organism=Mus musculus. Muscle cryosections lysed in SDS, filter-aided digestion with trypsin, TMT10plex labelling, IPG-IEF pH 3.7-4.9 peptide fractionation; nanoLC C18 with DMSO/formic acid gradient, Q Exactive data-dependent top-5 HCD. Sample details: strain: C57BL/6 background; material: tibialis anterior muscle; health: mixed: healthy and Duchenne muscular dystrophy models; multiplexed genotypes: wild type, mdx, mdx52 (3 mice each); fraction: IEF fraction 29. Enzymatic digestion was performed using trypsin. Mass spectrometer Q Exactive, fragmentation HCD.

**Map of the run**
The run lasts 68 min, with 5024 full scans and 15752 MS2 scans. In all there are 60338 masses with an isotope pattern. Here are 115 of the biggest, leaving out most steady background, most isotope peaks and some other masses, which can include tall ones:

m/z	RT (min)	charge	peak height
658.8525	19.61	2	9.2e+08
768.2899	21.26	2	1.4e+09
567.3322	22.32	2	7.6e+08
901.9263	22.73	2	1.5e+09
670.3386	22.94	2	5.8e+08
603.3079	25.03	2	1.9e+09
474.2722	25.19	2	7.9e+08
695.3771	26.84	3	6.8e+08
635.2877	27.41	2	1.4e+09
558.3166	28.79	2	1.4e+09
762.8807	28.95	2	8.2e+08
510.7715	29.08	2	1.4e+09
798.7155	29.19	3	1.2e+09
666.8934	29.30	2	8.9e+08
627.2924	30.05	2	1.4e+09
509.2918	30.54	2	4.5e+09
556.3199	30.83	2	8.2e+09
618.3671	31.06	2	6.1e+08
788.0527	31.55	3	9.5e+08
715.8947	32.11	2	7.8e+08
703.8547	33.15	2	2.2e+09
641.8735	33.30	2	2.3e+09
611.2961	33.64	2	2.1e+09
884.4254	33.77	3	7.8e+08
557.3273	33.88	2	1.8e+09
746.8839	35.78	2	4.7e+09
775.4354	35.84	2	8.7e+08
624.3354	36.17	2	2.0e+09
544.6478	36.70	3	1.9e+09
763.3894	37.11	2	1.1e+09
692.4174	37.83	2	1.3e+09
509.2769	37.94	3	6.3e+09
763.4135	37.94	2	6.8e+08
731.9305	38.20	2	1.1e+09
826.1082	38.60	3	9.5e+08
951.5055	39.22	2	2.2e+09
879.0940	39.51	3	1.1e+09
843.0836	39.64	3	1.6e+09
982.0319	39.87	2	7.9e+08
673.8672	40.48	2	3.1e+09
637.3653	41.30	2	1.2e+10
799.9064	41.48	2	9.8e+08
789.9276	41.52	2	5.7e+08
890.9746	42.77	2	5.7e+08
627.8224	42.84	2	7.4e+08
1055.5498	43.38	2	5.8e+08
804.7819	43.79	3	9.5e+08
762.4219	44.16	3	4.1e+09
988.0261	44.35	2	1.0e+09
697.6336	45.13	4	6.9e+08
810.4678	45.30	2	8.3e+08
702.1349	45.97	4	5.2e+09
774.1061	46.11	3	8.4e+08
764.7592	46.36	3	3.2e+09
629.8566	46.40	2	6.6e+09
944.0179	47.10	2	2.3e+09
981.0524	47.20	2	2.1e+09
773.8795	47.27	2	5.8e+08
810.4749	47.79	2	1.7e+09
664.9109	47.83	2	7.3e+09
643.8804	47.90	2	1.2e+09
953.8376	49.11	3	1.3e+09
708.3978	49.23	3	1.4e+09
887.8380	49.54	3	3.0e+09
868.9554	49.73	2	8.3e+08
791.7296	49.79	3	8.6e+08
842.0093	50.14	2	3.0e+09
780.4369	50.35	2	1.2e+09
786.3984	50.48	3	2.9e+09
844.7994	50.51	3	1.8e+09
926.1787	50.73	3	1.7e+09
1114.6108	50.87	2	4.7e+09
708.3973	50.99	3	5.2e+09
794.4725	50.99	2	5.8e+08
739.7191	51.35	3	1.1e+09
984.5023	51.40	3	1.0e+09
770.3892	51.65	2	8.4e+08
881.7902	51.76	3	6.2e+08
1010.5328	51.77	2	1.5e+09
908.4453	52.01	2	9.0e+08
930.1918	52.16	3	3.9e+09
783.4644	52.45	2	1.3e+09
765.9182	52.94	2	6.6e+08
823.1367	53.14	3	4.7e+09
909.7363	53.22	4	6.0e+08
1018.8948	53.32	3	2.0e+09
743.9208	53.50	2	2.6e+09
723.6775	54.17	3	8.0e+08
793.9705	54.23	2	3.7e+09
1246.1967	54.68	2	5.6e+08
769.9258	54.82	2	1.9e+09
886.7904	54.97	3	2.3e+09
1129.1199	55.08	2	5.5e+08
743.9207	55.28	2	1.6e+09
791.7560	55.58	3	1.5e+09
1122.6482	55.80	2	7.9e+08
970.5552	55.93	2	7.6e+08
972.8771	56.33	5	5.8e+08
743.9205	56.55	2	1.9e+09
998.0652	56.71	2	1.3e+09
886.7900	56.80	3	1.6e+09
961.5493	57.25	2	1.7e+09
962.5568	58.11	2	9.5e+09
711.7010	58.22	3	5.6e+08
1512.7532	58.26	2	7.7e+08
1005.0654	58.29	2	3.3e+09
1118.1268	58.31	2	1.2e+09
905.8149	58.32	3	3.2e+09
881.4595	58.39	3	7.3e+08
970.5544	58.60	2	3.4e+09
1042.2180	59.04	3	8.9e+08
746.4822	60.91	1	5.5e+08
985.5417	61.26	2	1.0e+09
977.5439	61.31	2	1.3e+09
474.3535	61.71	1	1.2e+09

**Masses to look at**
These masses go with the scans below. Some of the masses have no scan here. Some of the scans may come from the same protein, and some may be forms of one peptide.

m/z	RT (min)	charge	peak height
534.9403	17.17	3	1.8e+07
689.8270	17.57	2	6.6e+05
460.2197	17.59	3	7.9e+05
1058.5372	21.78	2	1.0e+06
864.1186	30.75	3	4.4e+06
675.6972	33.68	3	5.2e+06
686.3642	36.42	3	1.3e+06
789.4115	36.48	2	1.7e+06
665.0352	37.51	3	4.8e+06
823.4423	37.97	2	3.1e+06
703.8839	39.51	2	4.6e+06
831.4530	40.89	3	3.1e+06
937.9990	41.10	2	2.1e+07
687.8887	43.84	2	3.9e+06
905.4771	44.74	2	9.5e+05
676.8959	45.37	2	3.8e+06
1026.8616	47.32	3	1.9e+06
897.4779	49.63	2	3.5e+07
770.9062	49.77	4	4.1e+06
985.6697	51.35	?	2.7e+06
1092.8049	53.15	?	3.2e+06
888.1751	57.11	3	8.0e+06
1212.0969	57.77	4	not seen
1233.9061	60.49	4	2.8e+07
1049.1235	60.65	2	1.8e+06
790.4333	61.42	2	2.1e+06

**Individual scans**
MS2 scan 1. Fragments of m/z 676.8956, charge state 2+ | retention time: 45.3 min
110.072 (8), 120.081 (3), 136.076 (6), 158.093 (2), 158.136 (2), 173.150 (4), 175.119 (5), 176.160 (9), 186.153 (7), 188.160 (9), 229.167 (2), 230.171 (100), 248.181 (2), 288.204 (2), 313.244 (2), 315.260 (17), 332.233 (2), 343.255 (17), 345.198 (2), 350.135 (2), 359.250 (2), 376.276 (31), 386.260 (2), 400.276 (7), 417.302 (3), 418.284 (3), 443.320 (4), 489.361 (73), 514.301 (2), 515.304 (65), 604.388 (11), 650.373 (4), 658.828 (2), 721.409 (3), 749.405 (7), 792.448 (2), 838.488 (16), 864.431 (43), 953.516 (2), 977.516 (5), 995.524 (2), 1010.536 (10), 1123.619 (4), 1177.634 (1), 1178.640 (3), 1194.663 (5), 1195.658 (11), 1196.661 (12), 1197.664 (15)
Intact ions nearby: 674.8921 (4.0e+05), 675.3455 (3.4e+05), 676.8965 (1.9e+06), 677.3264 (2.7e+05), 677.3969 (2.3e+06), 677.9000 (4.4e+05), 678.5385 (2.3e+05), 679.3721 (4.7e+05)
Assignments:
376.276  y_1
489.361  y_2
604.388  y_3
838.488  y_5
953.516  y_6
1010.536  y_7
343.255  b_1
400.276  b_2
515.304  b_3
749.405  b_5
864.431  b_6
977.516  b_7
359.250  y_1-NH3
315.260  a_1
721.409  a_5
350.135  int. DYA
136.076  Y immonium
230.171  cleaved tag
Top hit: [TMT6plex]-LGDYADLK[TMT6plex], probability 99%

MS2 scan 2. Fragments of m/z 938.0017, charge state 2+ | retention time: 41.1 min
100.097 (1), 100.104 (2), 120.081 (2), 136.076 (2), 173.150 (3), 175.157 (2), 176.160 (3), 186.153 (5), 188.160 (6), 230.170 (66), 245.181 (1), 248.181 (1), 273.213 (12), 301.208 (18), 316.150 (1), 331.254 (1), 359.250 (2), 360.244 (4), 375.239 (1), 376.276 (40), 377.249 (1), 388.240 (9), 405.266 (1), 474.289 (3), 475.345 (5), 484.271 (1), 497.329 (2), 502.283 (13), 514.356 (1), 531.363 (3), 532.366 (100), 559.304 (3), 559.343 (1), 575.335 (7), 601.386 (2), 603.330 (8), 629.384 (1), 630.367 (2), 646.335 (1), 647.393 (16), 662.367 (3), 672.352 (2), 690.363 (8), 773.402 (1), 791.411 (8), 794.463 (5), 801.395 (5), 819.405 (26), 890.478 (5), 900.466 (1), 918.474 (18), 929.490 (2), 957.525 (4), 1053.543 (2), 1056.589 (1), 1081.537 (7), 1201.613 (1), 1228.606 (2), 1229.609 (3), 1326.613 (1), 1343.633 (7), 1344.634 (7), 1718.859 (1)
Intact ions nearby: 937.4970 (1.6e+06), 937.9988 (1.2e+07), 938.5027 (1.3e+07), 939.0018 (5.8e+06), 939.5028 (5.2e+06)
Assignments:
376.276  y_1
475.345  y_2
532.366  y_3
647.393  y_4
794.463  y_5
957.525  y_6
1056.589  y_7
301.208  b_1
388.240  b_2
502.283  b_3
603.330  b_4
690.363  b_5
819.405  b_6
918.474  b_7
1081.537  b_8
1228.606  b_9
1343.633  b_10
359.250  y_1-NH3
514.356  y_3-H2O
629.384  y_4-H2O
630.367  y_4-NH3
484.271  b_3-H2O
672.352  b_5-H2O
801.395  b_6-H2O
900.466  b_7-H2O
1326.613  b_10-NH3
273.213  a_1
360.244  a_2
474.289  a_3
575.335  a_4
662.367  a_5
791.411  a_6
890.478  a_7
1053.543  a_8
929.490  parent-NH3²⁺
316.150  int. SEV
120.081  F immonium
136.076  Y immonium
230.170  cleaved tag
1344.634  b_10 isotope
Top hit: [TMT6plex]-ASNTSEVYFDGVK[TMT6plex], probability 99%

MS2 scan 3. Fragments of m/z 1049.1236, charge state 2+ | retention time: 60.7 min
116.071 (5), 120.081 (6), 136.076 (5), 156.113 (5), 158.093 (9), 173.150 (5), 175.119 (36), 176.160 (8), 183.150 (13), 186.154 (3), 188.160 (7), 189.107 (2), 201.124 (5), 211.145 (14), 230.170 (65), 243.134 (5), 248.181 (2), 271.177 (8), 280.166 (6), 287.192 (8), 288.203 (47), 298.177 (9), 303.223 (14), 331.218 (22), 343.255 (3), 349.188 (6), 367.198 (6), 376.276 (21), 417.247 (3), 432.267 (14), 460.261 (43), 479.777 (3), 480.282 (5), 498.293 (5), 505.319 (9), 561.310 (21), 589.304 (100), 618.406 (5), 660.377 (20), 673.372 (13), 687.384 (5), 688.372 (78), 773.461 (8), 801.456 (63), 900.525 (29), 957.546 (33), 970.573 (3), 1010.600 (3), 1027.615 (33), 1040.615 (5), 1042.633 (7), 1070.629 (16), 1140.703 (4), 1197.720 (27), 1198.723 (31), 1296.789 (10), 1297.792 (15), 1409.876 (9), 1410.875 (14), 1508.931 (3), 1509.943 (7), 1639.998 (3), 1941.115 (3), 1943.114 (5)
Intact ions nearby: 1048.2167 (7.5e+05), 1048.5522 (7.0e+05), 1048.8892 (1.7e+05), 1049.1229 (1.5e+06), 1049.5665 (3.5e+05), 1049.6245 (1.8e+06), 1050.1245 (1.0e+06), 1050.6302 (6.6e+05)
Assignments:
175.119  y_1
288.203  y_2
417.247  y_3
1027.615  y_9
1140.703  y_10
1197.720  y_11
1296.789  y_12
1409.876  y_13
1508.931  y_14
331.218  b_1
460.261  b_2
589.304  b_3
688.372  b_4
801.456  b_5
900.525  b_6
957.546  b_7
1070.629  b_8
158.093  y_1-NH3
271.177  y_2-NH3
303.223  a_1
432.267  a_2
561.310  a_3
660.377  a_4
773.461  a_5
1042.633  a_8
1040.615  parent-NH3²⁺
183.150  int. LP-CO
201.124  int. LS
211.145  int. LP
243.134  int. IE
280.166  int. PLS-H2O
298.177  int. PLS
498.293  int. PLSSI
230.170  cleaved tag
1198.723  y_11 isotope
1297.792  y_12 isotope
1410.875  y_13 isotope
Top hit: [TMT6plex]-TEEVLVGLPLSSIIEIR, probability 99%

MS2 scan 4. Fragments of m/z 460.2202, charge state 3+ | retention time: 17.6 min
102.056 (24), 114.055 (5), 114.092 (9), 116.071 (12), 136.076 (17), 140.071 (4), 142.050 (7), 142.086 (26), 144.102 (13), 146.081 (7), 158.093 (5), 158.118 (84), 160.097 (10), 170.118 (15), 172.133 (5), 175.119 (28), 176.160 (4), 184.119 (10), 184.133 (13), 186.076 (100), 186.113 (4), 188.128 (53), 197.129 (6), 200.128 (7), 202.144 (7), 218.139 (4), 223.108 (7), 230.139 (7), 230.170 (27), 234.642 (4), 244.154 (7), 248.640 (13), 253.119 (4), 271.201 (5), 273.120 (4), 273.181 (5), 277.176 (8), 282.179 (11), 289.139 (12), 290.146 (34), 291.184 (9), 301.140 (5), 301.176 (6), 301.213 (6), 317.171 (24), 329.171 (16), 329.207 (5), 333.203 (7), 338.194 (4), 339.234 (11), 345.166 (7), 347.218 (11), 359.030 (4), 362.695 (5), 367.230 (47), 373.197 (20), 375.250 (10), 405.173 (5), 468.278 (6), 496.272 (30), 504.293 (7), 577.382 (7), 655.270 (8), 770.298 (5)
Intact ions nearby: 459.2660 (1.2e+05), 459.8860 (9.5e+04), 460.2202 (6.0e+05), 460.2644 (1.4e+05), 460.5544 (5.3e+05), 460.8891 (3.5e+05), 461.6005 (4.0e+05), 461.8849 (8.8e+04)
Assignments:
175.119  y_1
290.146  y_2
405.173  y_3
655.270  y_5
770.298  y_6
367.230  b_1
184.119  b_1²⁺
496.272  b_2
248.640  b_2²⁺
362.695  b_4²⁺
158.093  y_1-NH3
273.120  y_2-NH3
339.234  a_1
468.278  a_2
102.056  E immonium
136.076  Y immonium
230.170  cleaved tag
Top hit: [TMT6plex]-HEIDSYDDR, probability 99%

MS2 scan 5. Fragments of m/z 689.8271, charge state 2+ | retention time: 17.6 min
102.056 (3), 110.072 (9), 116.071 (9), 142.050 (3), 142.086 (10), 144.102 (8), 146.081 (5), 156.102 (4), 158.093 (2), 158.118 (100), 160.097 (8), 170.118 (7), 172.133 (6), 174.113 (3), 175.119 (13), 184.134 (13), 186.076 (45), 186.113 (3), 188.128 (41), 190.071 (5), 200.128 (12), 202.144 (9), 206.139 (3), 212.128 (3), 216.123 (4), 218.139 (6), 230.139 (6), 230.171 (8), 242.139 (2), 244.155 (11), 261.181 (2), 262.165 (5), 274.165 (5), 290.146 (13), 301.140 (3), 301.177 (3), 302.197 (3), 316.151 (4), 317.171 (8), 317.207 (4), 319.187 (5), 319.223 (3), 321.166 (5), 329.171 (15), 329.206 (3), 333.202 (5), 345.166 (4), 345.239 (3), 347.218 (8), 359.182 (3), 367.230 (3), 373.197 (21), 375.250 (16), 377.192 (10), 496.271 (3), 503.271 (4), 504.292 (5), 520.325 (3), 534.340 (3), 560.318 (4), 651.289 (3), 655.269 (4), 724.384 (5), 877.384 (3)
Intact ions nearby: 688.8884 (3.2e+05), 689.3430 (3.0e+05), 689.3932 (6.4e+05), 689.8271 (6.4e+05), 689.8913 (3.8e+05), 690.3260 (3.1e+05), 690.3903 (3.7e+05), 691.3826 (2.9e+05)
The same neutral mass as scan 4, in a different charge state and at about the same time. Shared peaks include that scan's b_1, b_2, y_1, y_2 and y_5.
Assignments:
175.119  y_1
290.146  y_2
655.269  y_5
367.230  b_1
496.271  b_2
724.384  b_4
158.093  y_1-NH3
102.056  E immonium
110.072  H immonium
230.171  cleaved tag
Top hit: [TMT6plex]-HEIDSYDDR, probability 90%

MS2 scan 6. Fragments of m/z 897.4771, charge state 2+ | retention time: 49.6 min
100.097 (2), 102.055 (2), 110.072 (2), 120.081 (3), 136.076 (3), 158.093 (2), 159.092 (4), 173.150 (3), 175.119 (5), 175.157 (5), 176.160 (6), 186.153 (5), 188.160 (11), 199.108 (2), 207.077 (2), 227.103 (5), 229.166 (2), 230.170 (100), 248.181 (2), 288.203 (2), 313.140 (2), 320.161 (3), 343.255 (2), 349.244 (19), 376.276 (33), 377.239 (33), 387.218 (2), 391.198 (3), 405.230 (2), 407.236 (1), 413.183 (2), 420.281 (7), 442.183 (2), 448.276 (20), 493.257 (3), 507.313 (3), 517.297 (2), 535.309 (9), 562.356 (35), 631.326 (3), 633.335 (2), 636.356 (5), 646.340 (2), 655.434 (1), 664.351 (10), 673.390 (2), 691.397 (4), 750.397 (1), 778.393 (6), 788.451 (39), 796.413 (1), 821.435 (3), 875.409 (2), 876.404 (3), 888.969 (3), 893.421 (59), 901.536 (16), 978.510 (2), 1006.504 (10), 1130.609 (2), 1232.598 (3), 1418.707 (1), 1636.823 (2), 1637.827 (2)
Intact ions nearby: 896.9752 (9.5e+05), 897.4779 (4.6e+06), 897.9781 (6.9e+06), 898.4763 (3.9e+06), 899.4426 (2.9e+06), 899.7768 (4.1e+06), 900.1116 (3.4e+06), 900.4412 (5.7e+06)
Assignments:
376.276  y_1
562.356  y_2
691.397  y_3
788.451  y_4
901.536  y_5
1130.609  y_7
377.239  b_1
448.276  b_2
535.309  b_3
664.351  b_4
778.393  b_5
893.421  b_6
1006.504  b_7
1232.598  b_9
673.390  y_3-H2O
517.297  b_3-H2O
646.340  b_4-H2O
875.409  b_6-H2O
349.244  a_1
420.281  a_2
507.313  a_3
636.356  a_4
750.397  a_5
978.510  a_7
888.969  parent-NH3²⁺
199.108  int. PE-CO
227.103  int. PE
413.183  int. PEW
102.055  E immonium
120.081  F immonium
159.092  W immonium
230.170  cleaved tag
Top hit: [TMT6plex]-FASENDLPEWK[TMT6plex], probability 99%

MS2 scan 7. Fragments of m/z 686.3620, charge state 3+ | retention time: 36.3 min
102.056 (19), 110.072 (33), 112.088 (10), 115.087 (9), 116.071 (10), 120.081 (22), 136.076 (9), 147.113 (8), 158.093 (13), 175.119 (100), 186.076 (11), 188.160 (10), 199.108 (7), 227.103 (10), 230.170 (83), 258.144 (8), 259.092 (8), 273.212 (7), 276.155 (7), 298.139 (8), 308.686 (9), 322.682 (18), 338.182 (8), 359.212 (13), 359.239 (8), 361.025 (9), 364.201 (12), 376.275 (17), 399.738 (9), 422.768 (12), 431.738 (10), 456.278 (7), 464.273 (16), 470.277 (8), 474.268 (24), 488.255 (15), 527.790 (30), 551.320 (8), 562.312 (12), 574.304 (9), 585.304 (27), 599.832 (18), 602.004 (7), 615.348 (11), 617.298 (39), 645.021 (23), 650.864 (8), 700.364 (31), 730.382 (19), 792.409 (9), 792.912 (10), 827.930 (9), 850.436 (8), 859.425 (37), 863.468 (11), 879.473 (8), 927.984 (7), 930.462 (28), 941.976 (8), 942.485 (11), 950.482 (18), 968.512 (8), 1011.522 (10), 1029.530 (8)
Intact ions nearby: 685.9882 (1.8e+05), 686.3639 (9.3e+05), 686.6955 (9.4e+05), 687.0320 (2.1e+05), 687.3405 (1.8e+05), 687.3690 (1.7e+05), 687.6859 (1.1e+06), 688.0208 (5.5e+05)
Assignments:
175.119  y_1
474.268  y_4
700.364  y_6
599.832  y_11²⁺
359.212  b_1
488.255  b_2
617.298  b_3
730.382  b_4
859.425  b_5
930.462  b_6
1029.530  b_7
792.409  b_12²⁺
827.930  b_13²⁺
941.976  b_15²⁺
158.093  y_1-NH3
585.304  y_5-H2O
1011.522  b_7-H2O
199.108  int. PE-CO
227.103  int. PE
259.092  int. EE
298.139  int. PEA
102.056  E immonium
112.088  R-NH3 immonium
230.170  cleaved tag
792.912  b_12²⁺ isotope
942.485  b_15²⁺ isotope
Top hit: [TMT6plex]-EEELEAVTARPEAVER, probability 99%

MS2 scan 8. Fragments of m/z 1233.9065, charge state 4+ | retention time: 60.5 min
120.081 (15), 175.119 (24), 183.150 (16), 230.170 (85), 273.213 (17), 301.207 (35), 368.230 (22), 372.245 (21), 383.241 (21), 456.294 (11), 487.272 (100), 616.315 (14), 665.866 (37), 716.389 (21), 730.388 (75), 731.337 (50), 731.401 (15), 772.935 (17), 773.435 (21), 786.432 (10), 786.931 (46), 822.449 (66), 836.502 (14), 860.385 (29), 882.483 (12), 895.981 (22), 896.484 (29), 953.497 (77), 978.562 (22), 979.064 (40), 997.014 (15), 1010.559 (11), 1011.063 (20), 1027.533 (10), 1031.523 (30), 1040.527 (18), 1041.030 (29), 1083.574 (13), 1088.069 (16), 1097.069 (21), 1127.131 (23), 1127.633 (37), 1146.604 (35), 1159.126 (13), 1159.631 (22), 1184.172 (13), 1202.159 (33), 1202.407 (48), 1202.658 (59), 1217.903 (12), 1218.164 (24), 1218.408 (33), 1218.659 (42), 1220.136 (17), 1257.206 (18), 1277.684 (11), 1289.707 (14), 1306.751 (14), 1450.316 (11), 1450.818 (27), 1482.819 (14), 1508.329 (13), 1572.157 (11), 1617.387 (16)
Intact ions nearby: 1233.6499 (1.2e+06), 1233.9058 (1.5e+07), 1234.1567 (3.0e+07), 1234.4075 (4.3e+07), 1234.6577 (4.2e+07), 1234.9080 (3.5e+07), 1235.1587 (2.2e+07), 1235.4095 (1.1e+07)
Assignments:
175.119  y_1
456.294  y_4
301.207  b_1
372.245  b_2
487.272  b_3
616.315  b_4
731.337  b_5
860.385  b_6
665.866  b_8²⁺
730.388  b_9²⁺
786.931  b_10²⁺
822.449  b_11²⁺
895.981  b_12²⁺
953.497  b_13²⁺
997.014  b_14²⁺
1040.527  b_15²⁺
1097.069  b_16²⁺
1146.604  b_17²⁺
1220.136  b_18²⁺
368.230  y_3-NH3
836.502  y_8-CH4SO
882.483  y_8-H2O
1031.523  b_15-H2O²⁺
1088.069  b_16-H2O²⁺
273.213  a_1
1217.903  parent-CH4SO⁴⁺
120.081  F immonium
230.170  cleaved tag
896.484  b_12²⁺ isotope
1041.030  b_15²⁺ isotope
1218.164  parent-CH4SO⁴⁺ isotope
1218.408  parent-CH4SO⁴⁺ 2nd isotope
1218.659  parent-CH4SO⁴⁺ 3rd isotope
Top hit: [TMT6plex]-AADEDELK[TMT6plex]EIAFDSSLVFIPAEFRPAPLQNM[Oxidation]LPSLM[Oxidation]APLR, probability 90%

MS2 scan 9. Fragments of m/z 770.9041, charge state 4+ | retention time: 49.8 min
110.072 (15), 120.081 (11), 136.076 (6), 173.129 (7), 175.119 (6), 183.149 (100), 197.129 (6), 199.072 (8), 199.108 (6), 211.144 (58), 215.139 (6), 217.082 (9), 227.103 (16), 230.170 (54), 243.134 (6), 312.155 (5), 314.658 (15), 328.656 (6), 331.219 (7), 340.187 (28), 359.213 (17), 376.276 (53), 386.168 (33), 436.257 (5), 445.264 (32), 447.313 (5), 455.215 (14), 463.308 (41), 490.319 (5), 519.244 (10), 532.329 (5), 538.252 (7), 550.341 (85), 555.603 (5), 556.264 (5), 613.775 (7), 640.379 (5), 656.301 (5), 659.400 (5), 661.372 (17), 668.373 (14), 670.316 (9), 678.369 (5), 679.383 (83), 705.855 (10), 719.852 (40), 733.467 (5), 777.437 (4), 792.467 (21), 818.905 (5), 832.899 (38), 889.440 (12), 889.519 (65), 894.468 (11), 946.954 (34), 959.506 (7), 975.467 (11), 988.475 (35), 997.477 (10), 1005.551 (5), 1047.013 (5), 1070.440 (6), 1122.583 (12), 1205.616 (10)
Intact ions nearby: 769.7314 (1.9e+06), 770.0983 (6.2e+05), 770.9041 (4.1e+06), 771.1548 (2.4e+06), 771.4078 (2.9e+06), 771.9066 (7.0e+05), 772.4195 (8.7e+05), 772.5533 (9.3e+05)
Assignments:
376.276  y_1
463.308  y_2
550.341  y_3
679.383  y_4
792.467  y_5
889.519  y_6
445.264  y_6²⁺
359.213  b_1
519.244  b_2
656.301  b_3
328.656  b_3²⁺
386.168  b_4²⁺
1070.440  b_7
613.775  b_8²⁺
670.316  b_9²⁺
719.852  b_10²⁺
832.899  b_12²⁺
555.603  b_12³⁺
889.440  b_13²⁺
946.954  b_14²⁺
997.477  b_15²⁺
1047.013  b_16²⁺
532.329  y_3-H2O
661.372  y_4-H2O
436.257  y_6-H2O²⁺
988.475  b_15-H2O²⁺
331.219  a_1
183.149  int. PL-CO
197.129  int. VP
199.072  int. DT-H2O
199.108  int. PE-CO
211.144  int. PL
215.139  int. EL-CO
217.082  int. DT
227.103  int. PE
243.134  int. EL
340.187  int. PEL
455.215  int. PELD
556.264  int. PELDT
668.373  int. PSDRLV
110.072  H immonium
230.170  cleaved tag
Top hit: [TMT6plex]-EC[Carbamidomethyl]HDPSDRLVPELDTVVPLESSK[TMT6plex], probability 99%

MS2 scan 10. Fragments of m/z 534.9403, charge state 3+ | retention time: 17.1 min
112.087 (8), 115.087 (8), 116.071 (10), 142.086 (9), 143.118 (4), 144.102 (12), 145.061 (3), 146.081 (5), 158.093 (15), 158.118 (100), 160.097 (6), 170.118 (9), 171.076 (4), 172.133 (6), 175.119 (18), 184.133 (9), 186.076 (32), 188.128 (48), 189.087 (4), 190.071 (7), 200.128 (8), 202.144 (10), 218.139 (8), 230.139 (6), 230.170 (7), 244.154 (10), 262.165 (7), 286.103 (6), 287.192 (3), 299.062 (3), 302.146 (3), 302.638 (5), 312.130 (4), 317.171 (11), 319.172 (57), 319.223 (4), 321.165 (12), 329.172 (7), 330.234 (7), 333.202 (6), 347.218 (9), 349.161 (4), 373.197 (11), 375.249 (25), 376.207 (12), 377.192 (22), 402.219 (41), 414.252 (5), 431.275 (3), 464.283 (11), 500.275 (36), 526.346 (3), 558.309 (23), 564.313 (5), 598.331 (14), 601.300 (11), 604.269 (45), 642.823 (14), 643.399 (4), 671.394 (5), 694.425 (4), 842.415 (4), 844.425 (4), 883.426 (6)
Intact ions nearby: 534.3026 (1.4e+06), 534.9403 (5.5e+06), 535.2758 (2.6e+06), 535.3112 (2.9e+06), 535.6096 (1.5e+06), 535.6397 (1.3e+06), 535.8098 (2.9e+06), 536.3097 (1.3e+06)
Assignments:
175.119  y_1
319.172  y_3
604.269  y_6
302.638  y_6²⁺
601.300  y_12²⁺
287.192  b_1
402.219  b_2
558.309  b_4
671.394  b_5
414.252  b_6²⁺
500.275  b_8²⁺
642.823  b_11²⁺
158.093  y_1-NH3
302.146  y_3-NH3
643.399  a_5
286.103  int. GDP[Oxidation]
112.087  R-NH3 immonium
230.170  cleaved tag
Top hit: [TMT6plex]-GDVGIRGDP[Oxidation]GDSGR, probability 70%

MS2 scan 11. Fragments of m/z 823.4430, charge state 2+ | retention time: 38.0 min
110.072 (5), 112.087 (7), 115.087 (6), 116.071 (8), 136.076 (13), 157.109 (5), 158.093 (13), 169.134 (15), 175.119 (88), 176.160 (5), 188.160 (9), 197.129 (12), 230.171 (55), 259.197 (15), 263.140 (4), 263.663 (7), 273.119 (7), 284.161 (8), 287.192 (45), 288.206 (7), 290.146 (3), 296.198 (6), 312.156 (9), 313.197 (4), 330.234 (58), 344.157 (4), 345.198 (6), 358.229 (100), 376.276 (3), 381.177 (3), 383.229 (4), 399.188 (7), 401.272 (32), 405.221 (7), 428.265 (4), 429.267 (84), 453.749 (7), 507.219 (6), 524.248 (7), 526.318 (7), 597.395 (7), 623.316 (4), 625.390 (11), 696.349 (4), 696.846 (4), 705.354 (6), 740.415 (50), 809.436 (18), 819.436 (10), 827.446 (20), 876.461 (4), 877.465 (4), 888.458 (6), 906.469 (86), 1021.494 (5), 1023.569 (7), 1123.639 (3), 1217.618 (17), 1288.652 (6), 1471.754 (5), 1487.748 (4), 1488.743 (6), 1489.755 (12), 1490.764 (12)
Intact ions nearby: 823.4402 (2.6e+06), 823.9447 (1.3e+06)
Assignments:
175.119  y_1
290.146  y_2
524.248  y_4
623.316  y_5
819.436  y_7
906.469  y_8
1021.494  y_9
1217.618  y_11
1288.652  y_12
287.192  b_1
358.229  b_2
429.267  b_3
526.318  b_4
625.390  b_5
740.415  b_6
827.446  b_7
1023.569  b_9
1471.754  b_13
157.109  y_1-H2O
158.093  y_1-NH3
273.119  y_2-NH3
344.157  y_3-NH3
507.219  y_4-NH3
705.354  y_6-NH3
888.458  y_8-H2O
809.436  b_7-H2O
259.197  a_1
330.234  a_2
401.272  a_3
597.395  a_5
169.134  int. PV-CO
197.129  int. PV
263.140  int. VY
284.161  int. SPV
296.198  int. PVV
312.156  int. PVD
383.229  int. SPVV
399.188  int. PVDS
112.087  R-NH3 immonium
136.076  Y immonium
230.171  cleaved tag
Top hit: [TMT6plex]-GAAPVDSPVVYADR, probability 99%

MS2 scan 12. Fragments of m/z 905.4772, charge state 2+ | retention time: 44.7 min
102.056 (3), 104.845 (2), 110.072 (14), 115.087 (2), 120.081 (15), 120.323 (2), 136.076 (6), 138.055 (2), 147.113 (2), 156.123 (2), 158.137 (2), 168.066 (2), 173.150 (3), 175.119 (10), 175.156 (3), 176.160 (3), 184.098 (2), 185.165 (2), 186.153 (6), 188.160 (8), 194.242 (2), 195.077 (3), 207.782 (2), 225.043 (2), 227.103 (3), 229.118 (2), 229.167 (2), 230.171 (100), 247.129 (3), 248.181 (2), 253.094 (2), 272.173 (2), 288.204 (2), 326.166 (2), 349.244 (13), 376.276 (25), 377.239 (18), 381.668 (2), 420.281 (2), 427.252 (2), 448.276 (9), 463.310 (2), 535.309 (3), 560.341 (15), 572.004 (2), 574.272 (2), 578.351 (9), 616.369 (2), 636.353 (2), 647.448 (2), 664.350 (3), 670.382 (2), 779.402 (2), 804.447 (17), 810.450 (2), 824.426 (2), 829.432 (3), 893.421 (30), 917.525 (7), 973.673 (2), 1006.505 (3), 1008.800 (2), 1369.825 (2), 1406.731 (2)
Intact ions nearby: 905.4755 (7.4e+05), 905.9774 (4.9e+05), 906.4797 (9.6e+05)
Against scan 6, this peptide measures about 16.00 Da heavier. Shared peaks include that scan's b_1, b_2, b_3, b_4, b_6, b_7 and y_1. Shifted by that mass: scan 6's y_2 to 578.351, y_4 to 804.447, y_5 to 917.525.
Assignments:
376.276  y_1
578.351  y_2
804.447  y_4
917.525  y_5
377.239  b_1
448.276  b_2
535.309  b_3
664.350  b_4
893.421  b_6
1006.505  b_7
560.341  y_2-H2O
349.244  a_1
420.281  a_2
636.353  a_4
102.056  E immonium
120.081  F immonium
230.171  cleaved tag
Top hit: [TMT6plex]-FASENDLPEW[Oxidation]K[TMT6plex], probability 75%

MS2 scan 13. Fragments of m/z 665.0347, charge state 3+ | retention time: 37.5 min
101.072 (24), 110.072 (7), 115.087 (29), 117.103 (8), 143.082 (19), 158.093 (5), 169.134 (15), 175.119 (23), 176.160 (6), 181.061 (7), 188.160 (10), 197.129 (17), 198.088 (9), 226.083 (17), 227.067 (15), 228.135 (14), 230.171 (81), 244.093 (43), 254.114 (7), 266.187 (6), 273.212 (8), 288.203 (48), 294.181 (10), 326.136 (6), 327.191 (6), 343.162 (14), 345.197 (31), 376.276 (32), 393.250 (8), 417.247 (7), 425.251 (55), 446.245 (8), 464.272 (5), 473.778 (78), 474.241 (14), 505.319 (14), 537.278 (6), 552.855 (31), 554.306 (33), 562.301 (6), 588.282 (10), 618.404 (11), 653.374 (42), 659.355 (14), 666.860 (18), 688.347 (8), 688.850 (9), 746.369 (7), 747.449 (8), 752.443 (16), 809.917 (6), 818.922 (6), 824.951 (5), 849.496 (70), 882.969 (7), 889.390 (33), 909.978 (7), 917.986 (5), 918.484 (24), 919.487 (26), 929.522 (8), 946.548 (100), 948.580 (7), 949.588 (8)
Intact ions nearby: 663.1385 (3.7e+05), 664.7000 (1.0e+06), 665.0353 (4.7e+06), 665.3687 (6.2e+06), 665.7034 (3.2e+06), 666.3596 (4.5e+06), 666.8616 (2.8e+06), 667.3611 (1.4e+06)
Assignments:
376.276  y_1
505.319  y_2
618.404  y_3
747.449  y_4
552.855  y_5²⁺
824.951  y_9²⁺
345.197  b_1
474.241  b_2
588.282  b_3
889.390  b_5
688.347  b_7²⁺
446.245  a_2
659.355  parent-NH3³⁺
230.171  cleaved tag
688.850  b_7²⁺ isotope
Top hit: [TMT6plex]-DENWDK[TMT6plex]EIEK[TMT6plex], probability 99%

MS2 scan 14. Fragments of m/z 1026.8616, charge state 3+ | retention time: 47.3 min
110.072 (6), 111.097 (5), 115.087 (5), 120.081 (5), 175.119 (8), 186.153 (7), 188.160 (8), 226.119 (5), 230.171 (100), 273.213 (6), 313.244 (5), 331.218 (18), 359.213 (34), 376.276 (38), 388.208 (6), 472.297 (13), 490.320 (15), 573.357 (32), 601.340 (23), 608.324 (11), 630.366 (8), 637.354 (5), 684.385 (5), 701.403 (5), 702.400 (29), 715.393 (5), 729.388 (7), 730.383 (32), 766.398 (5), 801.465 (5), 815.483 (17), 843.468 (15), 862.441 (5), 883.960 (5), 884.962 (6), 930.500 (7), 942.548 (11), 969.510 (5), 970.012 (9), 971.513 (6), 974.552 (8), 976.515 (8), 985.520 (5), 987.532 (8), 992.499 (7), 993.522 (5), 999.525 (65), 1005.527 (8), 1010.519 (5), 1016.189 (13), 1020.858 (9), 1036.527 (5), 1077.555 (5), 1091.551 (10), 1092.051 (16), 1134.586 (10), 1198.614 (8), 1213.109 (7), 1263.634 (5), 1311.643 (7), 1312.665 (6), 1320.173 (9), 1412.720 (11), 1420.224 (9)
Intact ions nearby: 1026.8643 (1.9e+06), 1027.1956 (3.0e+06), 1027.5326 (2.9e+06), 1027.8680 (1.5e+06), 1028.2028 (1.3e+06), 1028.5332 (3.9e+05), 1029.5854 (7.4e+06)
Assignments:
376.276  y_1
490.320  y_2
1010.519  y_17²⁺
359.213  b_1
472.297  b_2
601.340  b_3
730.383  b_4
843.468  b_5
930.500  b_6
608.324  b_8²⁺
729.388  b_10²⁺
1198.614  b_8-NH3
331.218  a_1
1020.858  parent-H2O³⁺
230.171  cleaved tag
Top hit: [TMT6plex]-ELEEISERLEEAGGATSAQVEMNK[TMT6plex], probability 90%

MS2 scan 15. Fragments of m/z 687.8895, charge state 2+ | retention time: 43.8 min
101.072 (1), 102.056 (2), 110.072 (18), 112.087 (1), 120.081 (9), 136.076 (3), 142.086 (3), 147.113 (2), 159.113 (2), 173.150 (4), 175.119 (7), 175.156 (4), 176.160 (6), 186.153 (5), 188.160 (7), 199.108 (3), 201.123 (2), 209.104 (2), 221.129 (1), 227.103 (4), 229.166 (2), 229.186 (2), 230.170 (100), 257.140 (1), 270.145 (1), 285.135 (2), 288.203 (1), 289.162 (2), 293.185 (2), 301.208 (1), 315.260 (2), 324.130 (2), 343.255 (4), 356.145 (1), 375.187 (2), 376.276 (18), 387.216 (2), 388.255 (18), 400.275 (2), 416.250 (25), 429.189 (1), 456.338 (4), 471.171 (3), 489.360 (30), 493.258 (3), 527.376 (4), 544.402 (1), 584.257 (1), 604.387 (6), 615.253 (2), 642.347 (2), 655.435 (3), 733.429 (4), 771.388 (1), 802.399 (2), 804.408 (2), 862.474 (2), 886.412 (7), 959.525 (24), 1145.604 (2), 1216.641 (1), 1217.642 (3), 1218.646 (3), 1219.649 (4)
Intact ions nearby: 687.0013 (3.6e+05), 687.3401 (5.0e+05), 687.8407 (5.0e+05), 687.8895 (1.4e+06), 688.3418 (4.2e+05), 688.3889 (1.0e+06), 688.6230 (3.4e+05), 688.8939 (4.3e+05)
Assignments:
376.276  y_1
489.360  y_2
604.387  y_3
733.429  y_4
862.474  y_5
959.525  y_6
416.250  b_1
642.347  b_3
771.388  b_4
886.412  b_5
388.255  a_1
356.145  int. PEE
471.171  int. PEED
584.257  int. PEEDL
102.056  E immonium
230.170  cleaved tag
Top hit: [TMT6plex]-WPEEDLK[TMT6plex], probability 99%

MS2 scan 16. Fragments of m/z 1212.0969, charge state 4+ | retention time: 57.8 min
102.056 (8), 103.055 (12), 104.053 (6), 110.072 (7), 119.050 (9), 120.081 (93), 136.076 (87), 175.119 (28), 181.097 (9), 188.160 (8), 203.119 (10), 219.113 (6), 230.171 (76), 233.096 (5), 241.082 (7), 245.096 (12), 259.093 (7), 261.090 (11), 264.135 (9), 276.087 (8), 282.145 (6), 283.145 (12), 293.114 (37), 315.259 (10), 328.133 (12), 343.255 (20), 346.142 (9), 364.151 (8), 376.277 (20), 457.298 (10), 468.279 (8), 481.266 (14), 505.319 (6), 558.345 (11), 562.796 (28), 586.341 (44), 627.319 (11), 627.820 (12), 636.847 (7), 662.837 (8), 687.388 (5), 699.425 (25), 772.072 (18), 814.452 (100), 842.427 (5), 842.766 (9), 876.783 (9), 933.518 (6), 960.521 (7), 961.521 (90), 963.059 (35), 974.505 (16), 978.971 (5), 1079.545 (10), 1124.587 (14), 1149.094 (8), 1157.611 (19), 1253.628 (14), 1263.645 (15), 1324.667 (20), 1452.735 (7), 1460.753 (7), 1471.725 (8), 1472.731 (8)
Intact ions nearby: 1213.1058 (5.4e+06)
Assignments:
175.119  y_1
468.279  y_3
978.971  y_16²⁺
1157.611  y_17²⁺
772.072  y_17³⁺
1263.645  y_19²⁺
842.766  y_19³⁺
343.255  b_1
457.298  b_2
586.341  b_3
699.425  b_4
814.452  b_5
961.521  b_6
1124.587  b_7
1253.628  b_8
1324.667  b_9
1471.725  b_10
1149.094  y_17-NH3²⁺
315.259  a_1
558.345  a_3
219.113  int. AF
233.096  int. ME-CO
241.082  int. EE-H2O
245.096  int. PM[Oxidation]
259.093  int. EE
261.090  int. ME
293.114  int. YE
328.133  int. PM[Oxidation]T-H2O
346.142  int. PM[Oxidation]T
364.151  int. YEA
102.056  E immonium
104.053  M immonium
110.072  H immonium
120.081  F immonium
136.076  Y immonium
230.171  cleaved tag
1472.731  b_10 isotope
Top hit: [TMT6plex]-LNEIDFYEAFMEEPM[Oxidation]TIPDK[TMT6plex]PNSEEEIVSFVEEHRR selected as M+1, probability 45%; or [TMT6plex]-LNEIDFYEAFM[Oxidation]EEPMTIPDK[TMT6plex]PNSEEEIVSFVEEHRR selected as M+1, probability 40%

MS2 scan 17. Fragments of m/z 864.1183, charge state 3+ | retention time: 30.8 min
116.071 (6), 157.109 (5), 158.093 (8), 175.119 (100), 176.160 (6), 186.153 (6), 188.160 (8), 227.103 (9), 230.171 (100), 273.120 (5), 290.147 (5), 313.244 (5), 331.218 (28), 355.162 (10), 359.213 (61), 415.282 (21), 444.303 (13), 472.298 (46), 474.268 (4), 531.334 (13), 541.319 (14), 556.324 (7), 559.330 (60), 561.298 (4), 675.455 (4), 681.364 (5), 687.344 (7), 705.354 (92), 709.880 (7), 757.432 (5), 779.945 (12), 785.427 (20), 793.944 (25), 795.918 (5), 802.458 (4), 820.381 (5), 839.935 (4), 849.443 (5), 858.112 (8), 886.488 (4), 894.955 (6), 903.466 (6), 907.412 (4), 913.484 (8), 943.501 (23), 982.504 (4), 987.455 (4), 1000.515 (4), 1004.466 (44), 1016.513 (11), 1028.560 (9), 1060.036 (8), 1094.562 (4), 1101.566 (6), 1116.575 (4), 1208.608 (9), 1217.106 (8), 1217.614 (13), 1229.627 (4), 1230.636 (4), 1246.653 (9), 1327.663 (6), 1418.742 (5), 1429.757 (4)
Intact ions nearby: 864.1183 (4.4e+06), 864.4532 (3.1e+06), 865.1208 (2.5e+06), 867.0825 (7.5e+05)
Assignments:
175.119  y_1
290.147  y_2
474.268  y_4
561.298  y_5
705.354  y_7
820.381  y_8
907.412  y_9
1004.466  y_10
681.364  y_11²⁺
1418.742  y_12
709.880  y_12²⁺
795.918  y_14²⁺
903.466  y_16²⁺
1016.513  y_18²⁺
1060.036  y_19²⁺
1116.575  y_20²⁺
359.213  b_1
472.298  b_2
559.330  b_3
785.427  b_5
913.484  b_6
1000.515  b_7
1101.566  b_8
1229.627  b_10
793.944  b_11²⁺
943.501  b_14²⁺
1094.562  b_18²⁺
1208.608  b_20²⁺
157.109  y_1-H2O
158.093  y_1-NH3
273.120  y_2-NH3
687.344  y_7-H2O
894.955  y_16-NH3²⁺
541.319  b_3-H2O
982.504  b_7-H2O
331.218  a_1
444.303  a_2
531.334  a_3
757.432  a_5
858.112  parent-H2O³⁺
227.103  int. PE
355.162  int. PEQ
230.171  cleaved tag
1230.636  b_10 isotope
Top hit: [TMT6plex]-ELSPEQSTAGK[TMT6plex]PSDGSSALDR, probability 99%

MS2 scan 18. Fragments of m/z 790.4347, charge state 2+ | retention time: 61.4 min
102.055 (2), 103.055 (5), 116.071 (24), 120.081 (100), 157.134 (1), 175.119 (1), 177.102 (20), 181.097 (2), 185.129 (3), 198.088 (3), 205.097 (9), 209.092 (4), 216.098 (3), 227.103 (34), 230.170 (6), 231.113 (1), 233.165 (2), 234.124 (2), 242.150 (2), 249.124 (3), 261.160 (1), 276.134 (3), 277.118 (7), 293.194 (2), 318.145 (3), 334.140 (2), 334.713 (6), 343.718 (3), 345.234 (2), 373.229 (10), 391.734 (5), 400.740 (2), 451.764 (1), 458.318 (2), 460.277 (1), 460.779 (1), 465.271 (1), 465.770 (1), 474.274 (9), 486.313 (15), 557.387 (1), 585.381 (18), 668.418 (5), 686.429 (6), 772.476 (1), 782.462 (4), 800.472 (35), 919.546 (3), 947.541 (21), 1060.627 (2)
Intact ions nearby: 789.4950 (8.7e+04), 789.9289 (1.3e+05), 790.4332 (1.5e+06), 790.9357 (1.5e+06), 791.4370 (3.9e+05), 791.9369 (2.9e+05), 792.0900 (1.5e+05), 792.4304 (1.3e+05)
Assignments:
116.071  y_1
373.229  b_1
486.313  b_2
585.381  b_3
686.429  b_4
800.472  b_5
947.541  b_6
1060.627  b_7
227.103  y_2-H2O
668.418  b_4-H2O
782.462  b_5-H2O
345.234  a_1
458.318  a_2
557.387  a_3
772.476  a_5
919.546  a_6
157.134  int. LA-CO
177.102  int. GF-CO
185.129  int. LA
198.088  int. TN-H2O
205.097  int. GF
216.098  int. TN
233.165  int. FL-CO
242.150  int. LAG
249.124  int. FE-CO
261.160  int. FL
276.134  int. AGF
277.118  int. FE
334.140  int. GFE
102.055  E immonium
120.081  F immonium
230.170  cleaved tag
Top hit: [TMT6plex]-E[Methyl]IVTNFLAGFEP, probability 90%

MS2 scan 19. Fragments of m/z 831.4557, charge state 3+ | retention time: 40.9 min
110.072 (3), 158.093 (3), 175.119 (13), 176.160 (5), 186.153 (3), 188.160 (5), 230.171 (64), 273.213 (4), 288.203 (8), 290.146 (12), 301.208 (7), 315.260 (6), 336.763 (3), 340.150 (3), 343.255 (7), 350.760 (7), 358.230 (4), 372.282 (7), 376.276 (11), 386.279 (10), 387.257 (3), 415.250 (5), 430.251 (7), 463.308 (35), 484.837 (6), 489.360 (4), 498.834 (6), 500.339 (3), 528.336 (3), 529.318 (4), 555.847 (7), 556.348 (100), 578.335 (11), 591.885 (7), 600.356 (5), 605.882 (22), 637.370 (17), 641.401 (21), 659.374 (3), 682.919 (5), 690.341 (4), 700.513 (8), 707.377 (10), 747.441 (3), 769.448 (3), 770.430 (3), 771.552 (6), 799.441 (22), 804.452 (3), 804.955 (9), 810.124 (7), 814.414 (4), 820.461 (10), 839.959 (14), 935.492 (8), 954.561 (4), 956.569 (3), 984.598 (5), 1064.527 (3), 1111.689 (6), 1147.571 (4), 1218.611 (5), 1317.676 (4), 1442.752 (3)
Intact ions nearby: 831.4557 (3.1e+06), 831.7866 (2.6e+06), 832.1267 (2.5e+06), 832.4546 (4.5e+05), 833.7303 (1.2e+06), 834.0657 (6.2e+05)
Assignments:
463.308  y_2
578.335  y_3
707.377  y_4
820.461  y_5
935.492  y_6
1064.527  y_7
343.255  b_1
700.513  b_2
350.760  b_2²⁺
771.552  b_3
386.279  b_3²⁺
498.834  b_5²⁺
1111.689  b_6
556.348  b_6²⁺
605.882  b_7²⁺
641.401  b_8²⁺
1147.571  y_8-CH4SO
1218.611  y_9-CH4SO
1317.676  y_10-CH4SO
770.430  b_10-H2O²⁺
315.260  a_1
810.124  parent-CH4SO³⁺
230.171  cleaved tag
Top hit: [TMT6plex]-IK[TMT6plex]APQDVAM[Oxidation]EDLEDK[TMT6plex]S, probability 99%

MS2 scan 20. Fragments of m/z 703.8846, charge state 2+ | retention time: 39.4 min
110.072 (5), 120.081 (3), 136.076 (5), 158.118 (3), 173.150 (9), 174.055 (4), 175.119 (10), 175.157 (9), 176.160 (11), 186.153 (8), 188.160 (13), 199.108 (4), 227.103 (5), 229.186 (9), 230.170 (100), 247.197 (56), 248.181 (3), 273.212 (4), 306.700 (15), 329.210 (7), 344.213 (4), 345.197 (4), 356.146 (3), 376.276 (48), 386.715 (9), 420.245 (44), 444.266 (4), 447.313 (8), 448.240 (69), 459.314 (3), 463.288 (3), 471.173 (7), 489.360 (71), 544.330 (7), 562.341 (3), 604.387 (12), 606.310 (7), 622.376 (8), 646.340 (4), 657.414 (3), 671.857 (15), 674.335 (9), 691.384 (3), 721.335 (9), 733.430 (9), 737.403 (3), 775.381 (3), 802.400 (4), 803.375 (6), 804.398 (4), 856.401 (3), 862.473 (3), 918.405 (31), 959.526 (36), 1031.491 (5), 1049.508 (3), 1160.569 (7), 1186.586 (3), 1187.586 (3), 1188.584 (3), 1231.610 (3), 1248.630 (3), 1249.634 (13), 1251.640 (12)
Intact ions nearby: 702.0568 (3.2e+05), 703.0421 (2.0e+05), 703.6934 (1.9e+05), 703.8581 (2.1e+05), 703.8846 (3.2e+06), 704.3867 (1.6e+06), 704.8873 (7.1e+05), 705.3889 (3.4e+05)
Against scan 15, this peptide measures about 31.99 Da heavier. Recurring here: that scan's y_1, y_2, y_3, y_4, y_5 and y_6. Shifted by that mass: that scan's b_1 to 448.240, b_3 to 674.335, b_4 to 803.375, b_5 to 918.405.
Assignments:
376.276  y_1
489.360  y_2
604.387  y_3
733.430  y_4
862.473  y_5
959.526  y_6
448.240  b_1
674.335  b_3
803.375  b_4
918.405  b_5
1031.491  b_6
420.245  a_1
646.340  a_3
775.381  a_4
199.108  int. PE-CO
227.103  int. PE
356.146  int. PEE
471.173  int. PEED
230.170  cleaved tag
Top hit: [TMT6plex]-W[Dioxidation]PEEDLK[TMT6plex], probability 90%

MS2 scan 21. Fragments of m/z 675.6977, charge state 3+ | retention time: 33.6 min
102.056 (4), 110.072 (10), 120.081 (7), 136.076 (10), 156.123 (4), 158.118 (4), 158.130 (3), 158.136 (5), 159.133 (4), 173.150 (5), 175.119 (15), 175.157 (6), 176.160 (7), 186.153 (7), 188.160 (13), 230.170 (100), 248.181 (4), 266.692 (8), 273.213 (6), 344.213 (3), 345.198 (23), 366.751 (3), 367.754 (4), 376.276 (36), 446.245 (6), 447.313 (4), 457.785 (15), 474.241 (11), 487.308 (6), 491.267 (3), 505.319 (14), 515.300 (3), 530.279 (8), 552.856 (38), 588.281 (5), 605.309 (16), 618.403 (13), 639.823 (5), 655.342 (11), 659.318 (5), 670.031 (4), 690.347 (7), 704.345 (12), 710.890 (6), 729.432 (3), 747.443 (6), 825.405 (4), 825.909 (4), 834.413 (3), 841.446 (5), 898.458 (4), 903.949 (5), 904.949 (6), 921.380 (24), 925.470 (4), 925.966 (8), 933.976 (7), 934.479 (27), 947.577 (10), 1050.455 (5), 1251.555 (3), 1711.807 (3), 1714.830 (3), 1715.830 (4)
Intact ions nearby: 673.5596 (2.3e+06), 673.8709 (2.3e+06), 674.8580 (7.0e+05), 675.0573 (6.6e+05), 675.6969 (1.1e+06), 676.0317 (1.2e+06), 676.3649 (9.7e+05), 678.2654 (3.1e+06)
Compared with scan 13, the neutral mass is about 31.99 Da heavier. Recurring here: scan 13's b_1, b_2, b_3, y_1, y_2, y_3, y_4 and y_5²⁺. Moved by the same mass, divided by the ion's charge: that scan's b_5 to 921.380, b_7²⁺ to 704.345.
Assignments:
376.276  y_1
505.319  y_2
618.403  y_3
747.443  y_4
552.856  y_5²⁺
345.198  b_1
474.241  b_2
588.281  b_3
921.380  b_5
639.823  b_6²⁺
704.345  b_7²⁺
825.405  b_9²⁺
487.308  y_2-H2O
729.432  y_4-H2O
710.890  y_7-NH3²⁺
446.245  a_2
102.056  E immonium
230.170  cleaved tag
825.909  b_9²⁺ isotope
Top hit: [TMT6plex]-DENW[Dioxidation]DK[TMT6plex]EIEK[TMT6plex], probability 90%

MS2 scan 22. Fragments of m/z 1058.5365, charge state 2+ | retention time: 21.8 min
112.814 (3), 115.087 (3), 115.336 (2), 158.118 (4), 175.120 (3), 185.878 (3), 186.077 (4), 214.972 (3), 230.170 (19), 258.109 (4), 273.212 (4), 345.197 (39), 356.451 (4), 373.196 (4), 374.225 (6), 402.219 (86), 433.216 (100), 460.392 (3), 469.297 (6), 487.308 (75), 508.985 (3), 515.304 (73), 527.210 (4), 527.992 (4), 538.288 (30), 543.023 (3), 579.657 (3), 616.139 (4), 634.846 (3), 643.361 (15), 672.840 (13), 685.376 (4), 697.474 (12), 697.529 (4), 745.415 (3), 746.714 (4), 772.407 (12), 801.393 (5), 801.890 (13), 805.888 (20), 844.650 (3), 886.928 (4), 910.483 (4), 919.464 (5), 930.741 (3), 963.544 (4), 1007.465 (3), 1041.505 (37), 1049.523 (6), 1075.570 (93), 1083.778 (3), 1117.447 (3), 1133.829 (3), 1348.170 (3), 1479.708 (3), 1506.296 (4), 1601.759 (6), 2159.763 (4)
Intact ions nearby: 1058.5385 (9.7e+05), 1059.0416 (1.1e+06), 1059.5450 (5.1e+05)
Assignments:
175.120  y_1
433.216  y_5
1075.570  y_9
538.288  y_9²⁺
672.840  y_12²⁺
801.393  y_15²⁺
345.197  b_1
402.219  b_2
515.304  b_3
685.376  b_5
772.407  b_6
1041.505  b_9
374.225  a_2
487.308  a_3
258.109  int. P[Oxidation]GS
527.210  int. P[Oxidation]GSPGD
643.361  int. DP[Oxidation]GK[TMT6plex]
230.170  cleaved tag
Top hit: [TMT6plex]-DGIP[Oxidation]GSPGDP[Oxidation]GK[TMT6plex]DGGSGR, probability 40%

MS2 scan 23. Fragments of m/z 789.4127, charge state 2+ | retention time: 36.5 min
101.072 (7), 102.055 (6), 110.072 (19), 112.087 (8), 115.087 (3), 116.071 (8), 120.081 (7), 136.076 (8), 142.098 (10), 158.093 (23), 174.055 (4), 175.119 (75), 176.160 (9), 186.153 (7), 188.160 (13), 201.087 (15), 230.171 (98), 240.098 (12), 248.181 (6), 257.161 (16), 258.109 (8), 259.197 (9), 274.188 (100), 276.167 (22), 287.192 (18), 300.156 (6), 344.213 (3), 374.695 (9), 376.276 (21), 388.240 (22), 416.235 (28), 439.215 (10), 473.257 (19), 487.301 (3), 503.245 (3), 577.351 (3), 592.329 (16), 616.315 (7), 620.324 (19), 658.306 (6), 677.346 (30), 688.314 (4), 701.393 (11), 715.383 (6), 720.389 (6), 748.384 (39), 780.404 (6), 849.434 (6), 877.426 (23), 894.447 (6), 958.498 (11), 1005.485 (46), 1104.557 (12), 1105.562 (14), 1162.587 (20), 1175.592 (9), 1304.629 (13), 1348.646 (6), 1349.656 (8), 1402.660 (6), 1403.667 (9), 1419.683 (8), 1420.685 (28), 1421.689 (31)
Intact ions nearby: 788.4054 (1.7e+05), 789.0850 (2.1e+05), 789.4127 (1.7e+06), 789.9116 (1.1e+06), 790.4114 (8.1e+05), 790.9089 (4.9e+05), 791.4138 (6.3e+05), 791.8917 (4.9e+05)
Assignments:
175.119  y_1
274.188  y_2
701.393  y_6
958.498  y_9
1105.562  y_10
1162.587  y_11
287.192  b_1
416.235  b_2
473.257  b_3
620.324  b_4
677.346  b_5
748.384  b_6
877.426  b_7
1005.485  b_8
1104.557  b_9
1175.592  b_10
1304.629  b_11
158.093  y_1-NH3
257.161  y_2-NH3
259.197  a_1
388.240  a_2
592.329  a_4
720.389  a_6
849.434  a_7
780.404  parent-H2O²⁺
201.087  int. AE
240.098  int. EQ-H2O
258.109  int. EQ
300.156  int. VAE
101.072  Q immonium
102.055  E immonium
112.087  R-NH3 immonium
120.081  F immonium
230.171  cleaved tag
Top hit: [TMT6plex]-GEGFGAEQVAEVR, probability 99%

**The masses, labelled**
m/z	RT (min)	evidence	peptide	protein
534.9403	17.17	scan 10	[TMT6plex]-GDVGIRGDP[Oxidation]GDSGR (uncertain)	Col6a3, if the peptide is right
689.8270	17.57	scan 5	[TMT6plex]-HEIDSYDDR	Spta1
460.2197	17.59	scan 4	[TMT6plex]-HEIDSYDDR	Spta1
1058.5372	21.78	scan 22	[TMT6plex]-DGIP[Oxidation]GSPGDP[Oxidation]GK[TMT6plex]DGGSGR (only a guess)	Col6a3, if the peptide is right
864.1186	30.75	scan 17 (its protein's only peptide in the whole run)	[TMT6plex]-ELSPEQSTAGK[TMT6plex]PSDGSSALDR	Gnl3 (rests on one peptide)
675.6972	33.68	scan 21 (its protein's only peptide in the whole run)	[TMT6plex]-DENW[Dioxidation]DK[TMT6plex]EIEK[TMT6plex]	Syap1 (rests on one peptide)
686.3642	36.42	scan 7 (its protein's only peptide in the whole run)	[TMT6plex]-EEELEAVTARPEAVER	Bcl2l13 (rests on one peptide)
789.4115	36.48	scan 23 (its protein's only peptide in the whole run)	[TMT6plex]-GEGFGAEQVAEVR	Syne2 (rests on one peptide)
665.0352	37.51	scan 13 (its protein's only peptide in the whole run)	[TMT6plex]-DENWDK[TMT6plex]EIEK[TMT6plex]	Syap1 (rests on one peptide)
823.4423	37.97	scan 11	[TMT6plex]-GAAPVDSPVVYADR	Lmcd1
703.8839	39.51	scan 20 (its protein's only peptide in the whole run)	[TMT6plex]-W[Dioxidation]PEEDLK[TMT6plex]	Mvk (rests on one peptide)
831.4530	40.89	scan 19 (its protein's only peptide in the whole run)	[TMT6plex]-IK[TMT6plex]APQDVAM[Oxidation]EDLEDK[TMT6plex]S	Uncharacterized protein C11orf98 homolog (Q9D937) (rests on one peptide)
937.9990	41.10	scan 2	[TMT6plex]-ASNTSEVYFDGVK[TMT6plex]	Acadvl
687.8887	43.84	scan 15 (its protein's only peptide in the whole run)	[TMT6plex]-WPEEDLK[TMT6plex]	Mvk (rests on one peptide)
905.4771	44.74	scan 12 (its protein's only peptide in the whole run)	[TMT6plex]-FASENDLPEW[Oxidation]K[TMT6plex] (uncertain)	Ranbp1, if the peptide is right (rests on one peptide)
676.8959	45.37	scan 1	[TMT6plex]-LGDYADLK[TMT6plex]	Spta1
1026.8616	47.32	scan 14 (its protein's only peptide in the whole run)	[TMT6plex]-ELEEISERLEEAGGATSAQVEMNK[TMT6plex]	Myh8 (rests on one peptide)
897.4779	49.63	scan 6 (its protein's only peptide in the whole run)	[TMT6plex]-FASENDLPEWK[TMT6plex]	Ranbp1 (rests on one peptide)
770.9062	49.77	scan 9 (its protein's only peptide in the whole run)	[TMT6plex]-EC[Carbamidomethyl]HDPSDRLVPELDTVVPLESSK[TMT6plex]	Pccb (rests on one peptide)
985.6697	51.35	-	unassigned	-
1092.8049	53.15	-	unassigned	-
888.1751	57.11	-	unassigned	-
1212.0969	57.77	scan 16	[TMT6plex]-LNEIDFYEAFMEEPM[Oxidation]TIPDK[TMT6plex]PNSEEEIVSFVEEHRR selected as M+1 (site uncertain)	Casq1
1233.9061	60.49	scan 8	[TMT6plex]-AADEDELK[TMT6plex]EIAFDSSLVFIPAEFRPAPLQNM[Oxidation]LPSLM[Oxidation]APLR	Col6a3
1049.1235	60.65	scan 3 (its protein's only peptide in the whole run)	[TMT6plex]-TEEVLVGLPLSSIIEIR	Snap47 (rests on one peptide)
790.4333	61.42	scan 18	[TMT6plex]-E[Methyl]IVTNFLAGFEP	Atp5f1a

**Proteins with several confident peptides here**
- Scans 1, 4 and 5: 2 peptides of Spectrin alpha chain, erythrocytic 1 (Spta1, P08032). These scans cover residues 415-423 and 1494-1501 of its 2415 residues.